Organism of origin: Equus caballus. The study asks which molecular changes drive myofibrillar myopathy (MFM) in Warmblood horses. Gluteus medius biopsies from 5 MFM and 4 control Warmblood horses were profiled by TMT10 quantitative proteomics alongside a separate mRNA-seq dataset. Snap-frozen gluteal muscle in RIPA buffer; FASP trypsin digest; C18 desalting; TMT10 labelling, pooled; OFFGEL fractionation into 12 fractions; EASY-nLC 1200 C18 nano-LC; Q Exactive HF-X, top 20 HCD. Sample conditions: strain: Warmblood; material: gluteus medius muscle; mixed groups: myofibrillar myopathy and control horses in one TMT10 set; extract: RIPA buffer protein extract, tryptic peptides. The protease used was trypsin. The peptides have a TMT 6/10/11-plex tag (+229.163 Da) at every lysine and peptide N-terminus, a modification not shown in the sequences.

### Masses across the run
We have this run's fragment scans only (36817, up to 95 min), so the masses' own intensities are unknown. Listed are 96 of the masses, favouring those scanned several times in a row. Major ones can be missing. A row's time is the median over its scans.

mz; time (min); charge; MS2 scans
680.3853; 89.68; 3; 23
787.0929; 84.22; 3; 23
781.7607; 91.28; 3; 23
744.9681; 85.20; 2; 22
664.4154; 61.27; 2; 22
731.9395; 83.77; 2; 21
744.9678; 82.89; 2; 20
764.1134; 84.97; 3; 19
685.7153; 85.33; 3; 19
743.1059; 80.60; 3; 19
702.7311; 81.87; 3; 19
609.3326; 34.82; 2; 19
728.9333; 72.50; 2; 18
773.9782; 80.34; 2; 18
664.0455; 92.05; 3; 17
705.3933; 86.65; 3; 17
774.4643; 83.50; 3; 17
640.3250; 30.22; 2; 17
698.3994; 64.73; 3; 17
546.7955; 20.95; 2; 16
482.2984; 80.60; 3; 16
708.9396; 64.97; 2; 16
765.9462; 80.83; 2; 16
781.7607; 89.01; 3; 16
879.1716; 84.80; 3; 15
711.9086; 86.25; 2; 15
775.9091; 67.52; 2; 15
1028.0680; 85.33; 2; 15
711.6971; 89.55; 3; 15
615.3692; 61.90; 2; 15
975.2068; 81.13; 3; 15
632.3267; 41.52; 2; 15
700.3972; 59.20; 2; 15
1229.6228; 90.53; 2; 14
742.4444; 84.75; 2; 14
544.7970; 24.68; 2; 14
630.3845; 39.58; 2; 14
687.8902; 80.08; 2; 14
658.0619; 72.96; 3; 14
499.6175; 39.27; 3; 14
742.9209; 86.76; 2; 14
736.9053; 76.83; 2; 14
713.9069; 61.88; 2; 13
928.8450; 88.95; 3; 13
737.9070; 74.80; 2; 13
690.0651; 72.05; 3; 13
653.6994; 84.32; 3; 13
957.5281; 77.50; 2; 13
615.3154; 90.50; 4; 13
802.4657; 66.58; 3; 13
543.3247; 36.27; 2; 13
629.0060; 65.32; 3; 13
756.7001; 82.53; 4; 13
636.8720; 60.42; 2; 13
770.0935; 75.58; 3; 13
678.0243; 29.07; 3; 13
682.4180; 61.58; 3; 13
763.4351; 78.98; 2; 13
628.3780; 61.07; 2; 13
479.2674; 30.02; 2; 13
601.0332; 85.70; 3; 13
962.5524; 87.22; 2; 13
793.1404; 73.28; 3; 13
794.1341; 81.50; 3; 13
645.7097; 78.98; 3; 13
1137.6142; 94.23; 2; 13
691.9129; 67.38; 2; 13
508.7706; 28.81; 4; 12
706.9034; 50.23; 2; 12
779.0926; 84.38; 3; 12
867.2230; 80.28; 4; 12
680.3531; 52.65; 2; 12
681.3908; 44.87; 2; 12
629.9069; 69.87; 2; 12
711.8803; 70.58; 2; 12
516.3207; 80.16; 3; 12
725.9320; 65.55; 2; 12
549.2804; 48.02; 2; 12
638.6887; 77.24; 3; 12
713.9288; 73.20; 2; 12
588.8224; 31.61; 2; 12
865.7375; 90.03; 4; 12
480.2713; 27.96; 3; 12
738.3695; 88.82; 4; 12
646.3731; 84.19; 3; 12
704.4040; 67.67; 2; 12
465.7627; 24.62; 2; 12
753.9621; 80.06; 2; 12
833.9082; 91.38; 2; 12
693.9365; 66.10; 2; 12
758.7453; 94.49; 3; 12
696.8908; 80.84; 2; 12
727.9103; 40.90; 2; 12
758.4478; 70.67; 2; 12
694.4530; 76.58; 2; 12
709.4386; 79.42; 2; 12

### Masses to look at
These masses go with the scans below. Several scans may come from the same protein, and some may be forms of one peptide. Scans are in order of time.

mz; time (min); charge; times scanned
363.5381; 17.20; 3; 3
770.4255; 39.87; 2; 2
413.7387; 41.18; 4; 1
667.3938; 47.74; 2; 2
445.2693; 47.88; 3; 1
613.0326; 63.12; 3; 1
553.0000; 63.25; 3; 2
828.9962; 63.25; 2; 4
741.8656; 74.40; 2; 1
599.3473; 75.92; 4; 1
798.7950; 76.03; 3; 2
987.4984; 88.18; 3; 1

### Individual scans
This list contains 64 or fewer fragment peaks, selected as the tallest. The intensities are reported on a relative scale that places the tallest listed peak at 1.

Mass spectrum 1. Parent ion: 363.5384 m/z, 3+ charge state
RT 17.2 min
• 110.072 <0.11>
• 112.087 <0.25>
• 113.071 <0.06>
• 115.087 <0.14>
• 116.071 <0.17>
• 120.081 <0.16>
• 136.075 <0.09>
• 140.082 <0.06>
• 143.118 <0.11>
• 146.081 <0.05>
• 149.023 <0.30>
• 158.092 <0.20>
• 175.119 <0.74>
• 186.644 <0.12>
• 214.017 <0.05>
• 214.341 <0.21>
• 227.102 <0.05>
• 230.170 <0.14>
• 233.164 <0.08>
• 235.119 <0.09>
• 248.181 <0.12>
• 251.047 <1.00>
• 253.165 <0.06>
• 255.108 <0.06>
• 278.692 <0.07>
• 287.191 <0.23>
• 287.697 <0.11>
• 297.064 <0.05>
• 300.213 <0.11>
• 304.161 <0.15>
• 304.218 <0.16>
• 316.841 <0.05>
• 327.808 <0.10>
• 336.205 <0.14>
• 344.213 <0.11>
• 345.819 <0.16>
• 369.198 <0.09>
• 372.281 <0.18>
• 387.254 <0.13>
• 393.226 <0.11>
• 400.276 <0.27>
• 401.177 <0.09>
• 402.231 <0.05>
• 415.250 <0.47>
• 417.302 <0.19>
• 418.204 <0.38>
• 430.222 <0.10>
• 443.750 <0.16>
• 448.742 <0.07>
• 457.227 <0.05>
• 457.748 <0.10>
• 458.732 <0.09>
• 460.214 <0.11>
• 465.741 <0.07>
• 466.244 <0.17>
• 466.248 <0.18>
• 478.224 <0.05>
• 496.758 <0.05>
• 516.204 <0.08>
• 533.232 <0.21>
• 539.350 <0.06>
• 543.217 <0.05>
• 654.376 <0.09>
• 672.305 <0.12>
Assigned peaks:
y(1): 175.119
y(2): 304.161
y(3): 418.204
y(4): 533.232
b(1): 287.191
b(2): 400.276
b(3)(2+): 278.692
b(4)(2+): 336.205
b(5)(2+): 393.226
b(6)(2+): 457.748
y(1)-17: 158.092
y(3)-17: 401.177
y(4)-17: 516.204
y(5)-17: 672.305
b(3)-17: 539.350
b(4)-17: 654.376
b(6)-18(2+): 448.742
a(2): 372.281
immonium R-17: 112.087
whole tag: 230.170
Leading candidate: GIRDNER (fairly high)
Protein: Gelsolin (GSN, Q28372)

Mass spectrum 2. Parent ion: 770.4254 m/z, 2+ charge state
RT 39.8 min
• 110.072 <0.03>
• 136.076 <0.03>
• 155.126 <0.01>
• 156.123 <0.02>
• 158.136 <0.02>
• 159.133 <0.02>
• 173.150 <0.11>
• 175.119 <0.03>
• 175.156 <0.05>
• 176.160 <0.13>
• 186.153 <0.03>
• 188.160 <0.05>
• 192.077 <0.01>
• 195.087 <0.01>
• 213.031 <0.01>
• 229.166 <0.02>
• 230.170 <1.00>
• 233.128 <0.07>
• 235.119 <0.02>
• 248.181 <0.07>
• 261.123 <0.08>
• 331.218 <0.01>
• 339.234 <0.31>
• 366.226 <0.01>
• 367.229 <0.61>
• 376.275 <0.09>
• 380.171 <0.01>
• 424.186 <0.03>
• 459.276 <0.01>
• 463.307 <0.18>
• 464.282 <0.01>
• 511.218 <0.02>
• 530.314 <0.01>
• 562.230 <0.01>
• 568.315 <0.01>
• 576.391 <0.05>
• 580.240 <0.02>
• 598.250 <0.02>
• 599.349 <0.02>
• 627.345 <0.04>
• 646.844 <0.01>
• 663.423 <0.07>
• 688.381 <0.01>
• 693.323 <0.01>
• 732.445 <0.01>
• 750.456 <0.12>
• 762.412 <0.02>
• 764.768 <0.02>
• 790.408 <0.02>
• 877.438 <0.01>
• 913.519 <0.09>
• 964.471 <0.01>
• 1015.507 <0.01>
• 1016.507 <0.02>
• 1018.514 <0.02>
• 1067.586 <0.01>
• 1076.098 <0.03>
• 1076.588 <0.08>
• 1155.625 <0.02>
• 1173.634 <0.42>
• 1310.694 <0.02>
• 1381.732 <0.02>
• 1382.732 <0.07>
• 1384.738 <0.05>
Assigned peaks:
y(1): 376.275
y(2): 463.307
y(3): 576.391
y(4): 663.423
y(5): 750.456
y(6): 913.519
y(7): 1076.588
y(8): 1173.634
b(1): 367.229
b(2): 464.282
b(3): 627.345
b(4): 790.408
b(5): 877.438
b(6): 964.471
y(5)-18: 732.445
y(8)-18: 1155.625
a(1): 339.234
a(3): 599.349
a(4): 762.412
internal PY-28: 233.128
internal PY: 261.123
internal PYY: 424.186
internal PYYS: 511.218
internal PYYSS: 598.250
immonium H: 110.072
immonium Y: 136.076
whole tag: 230.170
Leading candidate: HPYYSSISK (high)
Protein: Phosphoglycerate mutase (PGAM2, A0A9L0SBP2)

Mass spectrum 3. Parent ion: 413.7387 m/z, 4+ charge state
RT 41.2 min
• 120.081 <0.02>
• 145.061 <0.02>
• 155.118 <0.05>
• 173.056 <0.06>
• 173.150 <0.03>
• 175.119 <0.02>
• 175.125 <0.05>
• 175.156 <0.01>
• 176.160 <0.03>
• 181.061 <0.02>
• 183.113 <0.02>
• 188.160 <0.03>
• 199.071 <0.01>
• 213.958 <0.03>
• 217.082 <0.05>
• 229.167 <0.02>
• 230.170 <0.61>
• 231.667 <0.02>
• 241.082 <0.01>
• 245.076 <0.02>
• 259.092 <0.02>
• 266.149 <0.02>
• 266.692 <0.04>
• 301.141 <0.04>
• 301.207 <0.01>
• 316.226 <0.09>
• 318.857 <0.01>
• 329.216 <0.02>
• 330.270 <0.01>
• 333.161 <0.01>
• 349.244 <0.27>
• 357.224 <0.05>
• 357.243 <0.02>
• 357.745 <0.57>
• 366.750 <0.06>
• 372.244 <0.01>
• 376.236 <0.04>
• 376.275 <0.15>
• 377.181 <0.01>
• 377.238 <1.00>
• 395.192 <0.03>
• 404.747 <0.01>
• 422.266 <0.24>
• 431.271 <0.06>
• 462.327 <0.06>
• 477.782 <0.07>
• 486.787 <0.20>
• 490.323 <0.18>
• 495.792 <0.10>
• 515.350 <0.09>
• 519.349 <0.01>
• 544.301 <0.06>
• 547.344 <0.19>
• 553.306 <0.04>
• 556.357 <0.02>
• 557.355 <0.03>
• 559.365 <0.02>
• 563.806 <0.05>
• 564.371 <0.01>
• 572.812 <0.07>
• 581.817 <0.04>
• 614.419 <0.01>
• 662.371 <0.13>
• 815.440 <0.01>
Assigned peaks:
y(1): 376.275
y(2)(2+): 266.692
y(3)(2+): 316.226
y(4)(2+): 366.750
y(5)(2+): 431.271
y(6)(2+): 495.792
y(7)(2+): 553.306
y(8)(2+): 581.817
b(1): 377.238
b(2): 490.323
b(3): 547.344
b(4): 662.371
y(2)-17: 515.350
y(3)-17: 614.419
y(4)-18(2+): 357.745
y(5)-18(2+): 422.266
y(6)-18(2+): 486.787
y(7)-18(2+): 544.301
y(8)-18(2+): 572.812
a(1): 349.244
a(2): 462.327
a(3): 519.349
internal GD-28: 145.061
internal GD: 173.056
internal DE-28: 217.082
internal EE-18: 241.082
internal DE: 245.076
internal EE: 259.092
internal TVR: 357.224
immonium F: 120.081
whole tag: 230.170
Leading candidate: FLGDEETVRK (high)
Protein: Phosphoglycerate mutase (PGAM2, A0A9L0SBP2)

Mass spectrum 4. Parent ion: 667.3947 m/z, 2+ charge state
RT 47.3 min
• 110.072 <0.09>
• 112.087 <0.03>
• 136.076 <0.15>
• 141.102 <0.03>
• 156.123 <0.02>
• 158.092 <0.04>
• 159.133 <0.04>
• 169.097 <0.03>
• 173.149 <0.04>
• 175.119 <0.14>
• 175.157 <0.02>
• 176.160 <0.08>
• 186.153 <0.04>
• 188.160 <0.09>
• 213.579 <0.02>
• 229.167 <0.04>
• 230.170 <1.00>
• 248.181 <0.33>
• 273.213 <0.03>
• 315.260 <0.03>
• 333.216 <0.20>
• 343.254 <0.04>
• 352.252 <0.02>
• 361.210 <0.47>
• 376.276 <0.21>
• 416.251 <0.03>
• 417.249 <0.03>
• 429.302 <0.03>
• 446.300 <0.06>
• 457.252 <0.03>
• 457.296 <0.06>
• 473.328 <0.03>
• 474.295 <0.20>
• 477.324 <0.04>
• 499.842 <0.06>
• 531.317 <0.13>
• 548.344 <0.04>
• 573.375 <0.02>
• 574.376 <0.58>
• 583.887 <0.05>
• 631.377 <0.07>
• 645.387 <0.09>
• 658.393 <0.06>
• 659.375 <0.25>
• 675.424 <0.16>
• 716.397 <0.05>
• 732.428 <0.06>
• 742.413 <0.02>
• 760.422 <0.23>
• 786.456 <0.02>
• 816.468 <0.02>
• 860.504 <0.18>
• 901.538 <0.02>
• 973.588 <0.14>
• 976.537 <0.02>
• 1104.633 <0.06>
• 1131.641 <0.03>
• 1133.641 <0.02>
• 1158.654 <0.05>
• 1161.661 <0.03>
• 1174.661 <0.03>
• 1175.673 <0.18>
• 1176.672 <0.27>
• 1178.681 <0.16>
Assigned peaks:
y(1): 376.276
y(2): 477.324
y(3): 574.376
y(4): 675.424
y(6): 860.504
y(7): 973.588
b(1): 361.210
b(2): 474.295
b(3): 531.317
b(4): 659.375
b(5): 760.422
y(5)-17: 786.456
b(5)-18: 742.413
a(1): 333.216
a(2): 446.300
a(4): 631.377
a(5): 732.428
precursor-18(2+): 658.393
whole tag: 230.170
Leading candidate: MLGQTPTK (high)
Protein: Troponin C, skeletal muscle (NCOA5, F6W0D2)

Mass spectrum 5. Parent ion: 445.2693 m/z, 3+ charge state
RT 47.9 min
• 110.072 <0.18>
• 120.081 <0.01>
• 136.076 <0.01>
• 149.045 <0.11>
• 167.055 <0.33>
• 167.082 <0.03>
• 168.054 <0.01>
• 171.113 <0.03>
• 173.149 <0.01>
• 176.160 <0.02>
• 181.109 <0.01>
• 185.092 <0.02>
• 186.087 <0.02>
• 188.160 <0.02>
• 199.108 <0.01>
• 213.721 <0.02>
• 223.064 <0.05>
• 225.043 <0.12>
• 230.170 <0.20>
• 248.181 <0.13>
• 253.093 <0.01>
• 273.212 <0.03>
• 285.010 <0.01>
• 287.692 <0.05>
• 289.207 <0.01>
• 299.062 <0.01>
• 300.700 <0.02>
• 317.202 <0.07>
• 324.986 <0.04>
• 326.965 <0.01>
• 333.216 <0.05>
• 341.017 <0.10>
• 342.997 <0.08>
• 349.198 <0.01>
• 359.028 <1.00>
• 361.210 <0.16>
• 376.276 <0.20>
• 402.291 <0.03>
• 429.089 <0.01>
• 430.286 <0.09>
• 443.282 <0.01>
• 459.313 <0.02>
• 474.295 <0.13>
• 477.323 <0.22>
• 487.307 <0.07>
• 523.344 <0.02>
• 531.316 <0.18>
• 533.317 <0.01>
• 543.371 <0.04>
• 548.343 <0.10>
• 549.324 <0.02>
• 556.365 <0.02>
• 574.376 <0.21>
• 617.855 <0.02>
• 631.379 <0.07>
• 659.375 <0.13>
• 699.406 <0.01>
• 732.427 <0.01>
Same neutral mass as scan 4, in a different charge state. Recurring here: that scan's b(1), b(2), b(3), b(4), y(1), y(2) and y(3).
Assigned peaks:
y(1): 376.276
y(2): 477.323
y(3): 574.376
y(3)(2+): 287.692
b(1): 361.210
b(2): 474.295
b(3): 531.316
b(4): 659.375
y(2)-18: 459.313
y(3)-18: 556.365
a(1): 333.216
a(4): 631.379
whole tag: 230.170
Leading candidate: MLGQTPTK (high)
Protein: Troponin C, skeletal muscle (NCOA5, F6W0D2)

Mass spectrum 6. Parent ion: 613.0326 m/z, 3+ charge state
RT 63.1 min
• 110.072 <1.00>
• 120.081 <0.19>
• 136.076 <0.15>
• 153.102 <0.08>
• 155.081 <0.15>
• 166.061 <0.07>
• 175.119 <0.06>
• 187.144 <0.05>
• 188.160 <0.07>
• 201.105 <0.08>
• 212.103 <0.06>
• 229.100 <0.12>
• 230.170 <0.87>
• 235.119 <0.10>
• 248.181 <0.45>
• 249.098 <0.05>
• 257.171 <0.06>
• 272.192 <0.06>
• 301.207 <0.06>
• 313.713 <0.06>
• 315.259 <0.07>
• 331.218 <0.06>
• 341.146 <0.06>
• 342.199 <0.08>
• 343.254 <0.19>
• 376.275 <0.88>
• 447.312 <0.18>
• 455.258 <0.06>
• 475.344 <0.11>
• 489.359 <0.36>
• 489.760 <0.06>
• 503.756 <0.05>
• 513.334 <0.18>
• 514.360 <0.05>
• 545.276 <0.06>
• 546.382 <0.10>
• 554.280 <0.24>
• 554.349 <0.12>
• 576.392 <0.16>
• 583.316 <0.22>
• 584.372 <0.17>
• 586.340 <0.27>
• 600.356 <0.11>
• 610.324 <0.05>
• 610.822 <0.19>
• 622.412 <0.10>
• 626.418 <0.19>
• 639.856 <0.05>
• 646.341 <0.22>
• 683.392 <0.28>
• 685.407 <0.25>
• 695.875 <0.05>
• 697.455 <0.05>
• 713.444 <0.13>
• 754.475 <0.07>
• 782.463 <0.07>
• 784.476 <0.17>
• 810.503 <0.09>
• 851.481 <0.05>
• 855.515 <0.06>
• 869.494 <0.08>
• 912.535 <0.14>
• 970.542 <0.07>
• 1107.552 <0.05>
Assigned peaks:
y(1): 376.275
y(2): 489.359
y(3): 626.418
y(3)(2+): 313.713
y(4): 754.475
b(1): 343.254
b(3): 554.349
b(4): 683.392
b(5): 782.463
b(6): 869.494
b(7): 970.542
b(6)-18: 851.481
a(1): 315.259
internal PNE: 341.146
immonium H: 110.072
whole tag: 230.170
Leading candidate: LPNEVSTLQHLK (high)
Protein: Leucine rich repeat containing 20 (LRRC20, A0A9L0R7U6)
Likely interfering peptide: AEIGIAMGSGTAVAK, charge 3, m/z 612.02; its peaks: y(2) 447.312, y(3) 546.382, b(4) 600.356, b(5) 713.444, b(6) 784.476

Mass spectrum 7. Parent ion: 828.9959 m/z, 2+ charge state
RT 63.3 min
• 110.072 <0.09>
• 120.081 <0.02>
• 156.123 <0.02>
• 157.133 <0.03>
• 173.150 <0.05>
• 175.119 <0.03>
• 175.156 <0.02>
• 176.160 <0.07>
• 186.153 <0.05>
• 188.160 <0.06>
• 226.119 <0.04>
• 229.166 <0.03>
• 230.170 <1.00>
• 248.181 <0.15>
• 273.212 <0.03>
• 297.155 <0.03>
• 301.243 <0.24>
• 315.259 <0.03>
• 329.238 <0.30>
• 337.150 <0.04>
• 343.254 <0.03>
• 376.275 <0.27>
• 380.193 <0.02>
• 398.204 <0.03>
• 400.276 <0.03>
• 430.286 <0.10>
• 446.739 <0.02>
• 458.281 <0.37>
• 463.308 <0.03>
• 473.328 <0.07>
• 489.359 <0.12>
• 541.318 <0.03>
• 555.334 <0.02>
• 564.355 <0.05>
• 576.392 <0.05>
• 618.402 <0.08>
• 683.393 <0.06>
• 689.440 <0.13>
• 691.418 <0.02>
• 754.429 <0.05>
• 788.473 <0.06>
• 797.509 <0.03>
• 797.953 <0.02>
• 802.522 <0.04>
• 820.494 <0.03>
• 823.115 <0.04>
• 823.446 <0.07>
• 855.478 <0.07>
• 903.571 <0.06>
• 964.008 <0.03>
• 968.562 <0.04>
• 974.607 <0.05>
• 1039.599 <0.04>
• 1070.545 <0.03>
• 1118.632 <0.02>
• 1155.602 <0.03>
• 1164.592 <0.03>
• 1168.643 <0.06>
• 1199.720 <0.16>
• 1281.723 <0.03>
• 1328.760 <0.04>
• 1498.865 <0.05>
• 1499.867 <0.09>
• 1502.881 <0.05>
Assigned peaks:
y(1): 376.275
y(2): 489.359
y(3): 618.402
y(4): 689.440
y(5): 802.522
y(6): 903.571
y(7): 974.607
y(9): 1199.720
y(10): 1328.760
b(1): 329.238
b(2): 458.281
b(3): 555.334
b(4): 683.393
b(5): 754.429
b(6): 855.478
b(7): 968.562
b(8): 1039.599
b(9): 1168.643
b(10): 1281.723
a(1): 301.243
a(2): 430.286
precursor-17(2+): 820.494
internal PQ: 226.119
internal PQA: 297.155
internal PQAT: 398.204
whole tag: 230.170
Leading candidate: VEPQATIAEIK (high)
Protein: Very-long-chain enoyl-CoA reductase (TECR, F7A8M7)

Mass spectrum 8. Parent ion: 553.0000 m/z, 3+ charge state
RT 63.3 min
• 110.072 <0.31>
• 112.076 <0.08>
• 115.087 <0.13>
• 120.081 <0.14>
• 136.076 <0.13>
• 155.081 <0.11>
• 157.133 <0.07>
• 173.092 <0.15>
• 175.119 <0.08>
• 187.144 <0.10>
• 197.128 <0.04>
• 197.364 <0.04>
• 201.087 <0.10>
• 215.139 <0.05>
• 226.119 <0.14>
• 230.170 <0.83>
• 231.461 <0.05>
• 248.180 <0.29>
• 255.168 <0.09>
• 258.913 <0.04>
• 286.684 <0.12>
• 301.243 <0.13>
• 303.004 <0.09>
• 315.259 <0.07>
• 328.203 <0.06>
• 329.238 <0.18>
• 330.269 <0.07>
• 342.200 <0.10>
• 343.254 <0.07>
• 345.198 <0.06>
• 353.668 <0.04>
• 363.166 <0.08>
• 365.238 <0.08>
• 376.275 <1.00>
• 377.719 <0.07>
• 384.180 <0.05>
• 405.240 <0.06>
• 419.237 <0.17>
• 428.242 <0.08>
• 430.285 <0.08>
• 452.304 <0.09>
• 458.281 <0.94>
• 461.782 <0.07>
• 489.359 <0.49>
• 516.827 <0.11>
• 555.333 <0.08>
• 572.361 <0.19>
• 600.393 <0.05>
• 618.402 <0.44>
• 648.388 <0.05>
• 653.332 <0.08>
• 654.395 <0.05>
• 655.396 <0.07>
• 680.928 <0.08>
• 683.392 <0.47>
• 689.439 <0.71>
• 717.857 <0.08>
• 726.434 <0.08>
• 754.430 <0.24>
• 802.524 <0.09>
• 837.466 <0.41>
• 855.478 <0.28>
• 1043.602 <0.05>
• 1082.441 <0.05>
The same neutral mass as scan 7, in a different charge state and at about the same time. Recurring here: that scan's b(4), b(5), b(6), y(1), y(2), y(3), y(4) and y(5).
Assigned peaks:
y(1): 376.275
y(2): 489.359
y(3): 618.402
y(4): 689.439
y(5): 802.524
b(1): 329.238
b(2): 458.281
b(3): 555.333
b(4): 683.392
b(5): 754.430
b(6): 855.478
y(3)-18: 600.393
b(6)-18: 837.466
a(1): 301.243
a(2): 430.285
a(4): 655.396
a(5): 726.434
internal AT-18: 155.081
internal AT: 173.092
internal TI-28: 187.144
internal TI-18: 197.128
internal AE: 201.087
internal TI: 215.139
internal PQ: 226.119
whole tag: 230.170
Leading candidate: VEPQATIAEIK (high)
Protein: Very-long-chain enoyl-CoA reductase (TECR, F7A8M7)

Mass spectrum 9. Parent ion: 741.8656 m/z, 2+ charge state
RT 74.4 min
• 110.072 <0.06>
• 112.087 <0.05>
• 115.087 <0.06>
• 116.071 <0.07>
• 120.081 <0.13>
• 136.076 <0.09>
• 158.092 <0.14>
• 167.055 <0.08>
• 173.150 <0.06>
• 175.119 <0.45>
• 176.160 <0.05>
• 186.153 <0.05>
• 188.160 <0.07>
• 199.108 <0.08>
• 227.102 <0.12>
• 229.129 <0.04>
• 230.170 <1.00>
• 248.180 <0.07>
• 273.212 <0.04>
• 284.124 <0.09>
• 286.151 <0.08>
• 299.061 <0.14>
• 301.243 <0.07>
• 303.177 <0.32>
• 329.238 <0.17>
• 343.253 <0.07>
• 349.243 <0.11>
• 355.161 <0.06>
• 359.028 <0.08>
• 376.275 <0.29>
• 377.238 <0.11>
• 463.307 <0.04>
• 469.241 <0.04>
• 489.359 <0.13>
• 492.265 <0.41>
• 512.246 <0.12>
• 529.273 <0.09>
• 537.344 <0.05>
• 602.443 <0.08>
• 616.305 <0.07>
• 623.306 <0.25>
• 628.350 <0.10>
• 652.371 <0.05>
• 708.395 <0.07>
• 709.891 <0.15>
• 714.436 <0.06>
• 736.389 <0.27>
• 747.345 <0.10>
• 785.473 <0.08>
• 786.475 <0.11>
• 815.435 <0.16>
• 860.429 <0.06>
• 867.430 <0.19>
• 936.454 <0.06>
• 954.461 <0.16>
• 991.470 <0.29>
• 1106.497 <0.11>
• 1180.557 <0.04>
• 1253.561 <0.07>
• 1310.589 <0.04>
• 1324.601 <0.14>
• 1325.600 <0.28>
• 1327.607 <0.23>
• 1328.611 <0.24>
Assigned peaks:
y(1): 175.119
y(3): 303.177
y(5): 529.273
y(6): 616.305
y(7): 747.345
y(8): 860.429
y(9): 991.470
y(10): 1106.497
b(1): 377.238
b(2): 492.265
b(3): 623.306
b(4): 736.389
b(5): 867.430
b(6): 954.461
b(8): 1180.557
y(1)-17: 158.092
y(2)-17: 229.129
y(3)-17: 286.151
y(5)-17: 512.246
b(6)-18: 936.454
a(1): 349.243
a(4): 708.395
internal PE-28: 199.108
internal PE: 227.102
internal PEG: 284.124
internal PEGA: 355.161
immonium R-17: 112.087
immonium F: 120.081
whole tag: 230.170
Leading candidate: FDMLMSPEGAR (high)
Protein: Leucine rich repeat containing 20 (LRRC20, A0A9L0R7U6)

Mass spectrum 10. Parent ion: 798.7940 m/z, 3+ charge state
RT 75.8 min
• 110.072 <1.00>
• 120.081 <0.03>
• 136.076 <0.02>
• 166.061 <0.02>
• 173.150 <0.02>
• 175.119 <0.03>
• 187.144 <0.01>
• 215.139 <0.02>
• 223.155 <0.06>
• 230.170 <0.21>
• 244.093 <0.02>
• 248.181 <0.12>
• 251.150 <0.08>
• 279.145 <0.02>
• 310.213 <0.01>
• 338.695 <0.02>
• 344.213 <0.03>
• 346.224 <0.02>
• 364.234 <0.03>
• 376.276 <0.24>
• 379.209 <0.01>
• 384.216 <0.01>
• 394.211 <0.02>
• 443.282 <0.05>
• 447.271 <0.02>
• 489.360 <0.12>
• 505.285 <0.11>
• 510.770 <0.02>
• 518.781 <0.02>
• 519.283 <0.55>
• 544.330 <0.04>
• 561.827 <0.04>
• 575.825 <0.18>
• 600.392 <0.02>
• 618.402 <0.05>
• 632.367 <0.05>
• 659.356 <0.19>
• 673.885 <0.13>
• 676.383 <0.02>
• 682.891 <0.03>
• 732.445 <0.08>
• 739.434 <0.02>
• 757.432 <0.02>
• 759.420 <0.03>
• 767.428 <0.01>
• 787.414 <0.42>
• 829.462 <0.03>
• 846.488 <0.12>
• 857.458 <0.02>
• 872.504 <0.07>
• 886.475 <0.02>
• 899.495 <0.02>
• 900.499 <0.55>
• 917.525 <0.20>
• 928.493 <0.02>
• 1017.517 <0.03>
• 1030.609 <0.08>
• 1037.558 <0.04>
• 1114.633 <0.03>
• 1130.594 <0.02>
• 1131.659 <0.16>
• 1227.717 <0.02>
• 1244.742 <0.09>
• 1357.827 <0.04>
Assigned peaks:
y(1): 376.276
y(2): 489.360
y(3): 618.402
y(4): 732.445
y(5): 846.488
y(6): 917.525
y(7): 1030.609
y(8): 1131.659
y(9): 1244.742
y(10): 1357.827
b(1): 344.213
b(2): 443.282
b(3): 544.330
b(4): 659.356
b(5): 787.414
b(6): 900.499
b(7): 1037.558
b(7)(2+): 519.283
b(8)(2+): 575.825
b(9)(2+): 632.367
b(10)(2+): 682.891
b(11)(2+): 739.434
y(3)-18: 600.392
y(5)-17: 829.462
y(8)-17: 1114.633
y(9)-17: 1227.717
b(7)-17(2+): 510.770
b(10)-18(2+): 673.885
a(5): 759.420
a(6): 872.504
internal IT-28: 187.144
internal IT: 215.139
internal IH-28: 223.155
internal DQ: 244.093
internal IH: 251.150
internal IHL: 364.234
internal QIH: 379.209
immonium H: 110.072
whole tag: 230.170
Leading candidate: NVTDQIHLITLANNELK (high)
Protein: Leucine rich repeat containing 20 (LRRC20, A0A9L0R7U6)

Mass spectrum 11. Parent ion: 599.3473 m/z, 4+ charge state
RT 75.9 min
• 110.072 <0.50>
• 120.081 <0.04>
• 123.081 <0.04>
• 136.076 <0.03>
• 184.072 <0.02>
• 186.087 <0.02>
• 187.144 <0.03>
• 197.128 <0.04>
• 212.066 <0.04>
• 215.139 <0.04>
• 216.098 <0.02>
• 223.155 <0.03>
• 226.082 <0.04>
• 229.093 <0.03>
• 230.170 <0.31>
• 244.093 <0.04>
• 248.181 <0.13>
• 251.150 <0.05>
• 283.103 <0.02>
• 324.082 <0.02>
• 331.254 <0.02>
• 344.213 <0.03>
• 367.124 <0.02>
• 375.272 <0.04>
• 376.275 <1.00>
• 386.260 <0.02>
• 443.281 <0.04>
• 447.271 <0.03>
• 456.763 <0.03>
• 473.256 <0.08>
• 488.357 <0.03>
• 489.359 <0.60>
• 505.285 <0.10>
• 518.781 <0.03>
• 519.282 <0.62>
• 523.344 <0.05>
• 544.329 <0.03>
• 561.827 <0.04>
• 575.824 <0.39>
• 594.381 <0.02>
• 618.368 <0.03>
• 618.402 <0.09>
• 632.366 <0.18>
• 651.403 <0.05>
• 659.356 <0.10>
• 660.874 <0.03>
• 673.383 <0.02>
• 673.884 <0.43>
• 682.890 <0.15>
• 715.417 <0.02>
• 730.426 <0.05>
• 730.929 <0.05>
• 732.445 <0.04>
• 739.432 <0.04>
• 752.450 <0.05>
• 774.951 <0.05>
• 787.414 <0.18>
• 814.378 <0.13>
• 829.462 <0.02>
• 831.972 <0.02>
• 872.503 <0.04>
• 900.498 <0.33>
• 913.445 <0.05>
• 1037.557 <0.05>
Same neutral mass as scan 10, at another charge and at about the same time. The peaks in common include that scan's b(8)(2+), b(9)(2+), b(10)(2+), b(11)(2+), y(1), y(2), y(3) and y(4).
Assigned peaks:
y(1): 376.275
y(2): 489.359
y(3): 618.402
y(4): 732.445
b(1): 344.213
b(2): 443.281
b(3): 544.329
b(4): 659.356
b(5): 787.414
b(6): 900.498
b(7): 1037.557
b(7)(2+): 519.282
b(8)(2+): 575.824
b(9)(2+): 632.366
b(10)(2+): 682.890
b(11)(2+): 739.432
b(12)(2+): 774.951
b(13)(2+): 831.972
y(4)-17: 715.417
y(5)-17: 829.462
b(10)-18(2+): 673.884
b(11)-18(2+): 730.426
a(6): 872.503
internal AN: 186.087
internal IT-28: 187.144
internal IT-18: 197.128
internal IT: 215.139
internal DQ-28: 216.098
internal IH-28: 223.155
internal NN: 229.093
internal DQ: 244.093
internal IH: 251.150
immonium H: 110.072
whole tag: 230.170
b(11)-18(2+)+i: 730.929
Leading candidate: NVTDQIHLITLANNELK (high)
Protein: Leucine rich repeat containing 20 (LRRC20, A0A9L0R7U6)

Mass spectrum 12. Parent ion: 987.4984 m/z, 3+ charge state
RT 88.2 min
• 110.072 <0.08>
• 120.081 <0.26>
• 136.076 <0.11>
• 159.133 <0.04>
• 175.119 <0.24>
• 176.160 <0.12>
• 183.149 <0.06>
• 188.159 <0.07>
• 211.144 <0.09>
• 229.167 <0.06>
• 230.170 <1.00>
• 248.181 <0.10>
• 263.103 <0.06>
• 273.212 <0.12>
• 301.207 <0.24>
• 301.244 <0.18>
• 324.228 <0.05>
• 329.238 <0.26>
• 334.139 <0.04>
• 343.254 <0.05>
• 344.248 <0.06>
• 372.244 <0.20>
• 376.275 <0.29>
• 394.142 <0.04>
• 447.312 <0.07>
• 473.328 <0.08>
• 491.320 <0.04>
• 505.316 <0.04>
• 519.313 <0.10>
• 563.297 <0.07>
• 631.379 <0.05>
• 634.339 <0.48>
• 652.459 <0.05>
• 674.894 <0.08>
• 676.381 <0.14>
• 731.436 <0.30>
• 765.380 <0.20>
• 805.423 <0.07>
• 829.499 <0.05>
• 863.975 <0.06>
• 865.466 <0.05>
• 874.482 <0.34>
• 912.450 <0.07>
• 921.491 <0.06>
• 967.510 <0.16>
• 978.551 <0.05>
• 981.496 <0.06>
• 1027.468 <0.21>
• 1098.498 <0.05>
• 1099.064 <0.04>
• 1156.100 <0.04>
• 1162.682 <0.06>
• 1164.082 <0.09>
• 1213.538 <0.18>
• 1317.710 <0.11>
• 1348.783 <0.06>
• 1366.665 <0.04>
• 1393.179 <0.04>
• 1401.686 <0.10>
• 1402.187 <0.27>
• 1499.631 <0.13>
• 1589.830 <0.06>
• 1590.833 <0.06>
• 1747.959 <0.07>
Assigned peaks:
y(1): 175.119
y(5): 563.297
y(6): 676.381
y(7): 805.423
y(8): 1162.682
y(9)(2+): 631.379
y(10): 1348.783
y(10)(2+): 674.894
y(11)(2+): 731.436
y(15): 1747.959
y(15)(2+): 874.482
y(17)(2+): 967.510
y(20)(2+): 1164.082
b(1): 301.207
b(2): 372.244
b(3): 519.313
b(4): 634.339
b(5): 765.380
b(6): 912.450
b(7): 1027.468
b(9): 1213.538
b(13): 1499.631
a(1): 273.212
a(2): 344.248
a(3): 491.320
precursor-18(3+): 981.496
internal FD: 263.103
internal AFD: 334.139
internal FDM: 394.142
immonium F: 120.081
whole tag: 230.170
Leading candidate: AAFDMFDADGGGDISVKELGTVMR (high)
Protein: Troponin C, skeletal muscle (NCOA5, F6W0D2)

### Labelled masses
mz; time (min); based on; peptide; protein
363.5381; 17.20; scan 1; GIRDNER; GSN
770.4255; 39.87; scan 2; HPYYSSISK; PGAM2
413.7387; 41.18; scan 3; FLGDEETVRK; PGAM2
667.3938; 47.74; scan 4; MLGQTPTK; NCOA5
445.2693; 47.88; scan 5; MLGQTPTK; NCOA5
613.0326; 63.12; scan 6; LPNEVSTLQHLK; LRRC20
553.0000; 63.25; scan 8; VEPQATIAEIK; TECR
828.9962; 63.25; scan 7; VEPQATIAEIK; TECR
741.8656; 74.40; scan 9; FDMLMSPEGAR; LRRC20
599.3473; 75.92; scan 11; NVTDQIHLITLANNELK; LRRC20
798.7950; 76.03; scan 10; NVTDQIHLITLANNELK; LRRC20
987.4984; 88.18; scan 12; AAFDMFDADGGGDISVKELGTVMR; NCOA5

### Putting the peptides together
- Scans 2 and 3: 2 peptides of Phosphoglycerate mutase (PGAM2, A0A9L0SBP2). These scans cover residues 130-138 and 232-241 of its 253 residues.
- Scans 4, 5 and 12: 2 peptides of Troponin C, skeletal muscle (NCOA5, F6W0D2). These scans cover residues 267-298 of its 405 residues.
- Scans 6, 9, 10 and 11: 3 peptides of Leucine rich repeat containing 20 (LRRC20, A0A9L0R7U6). These scans cover residues 90-106, 132-143 and 213-223 of its 227 residues.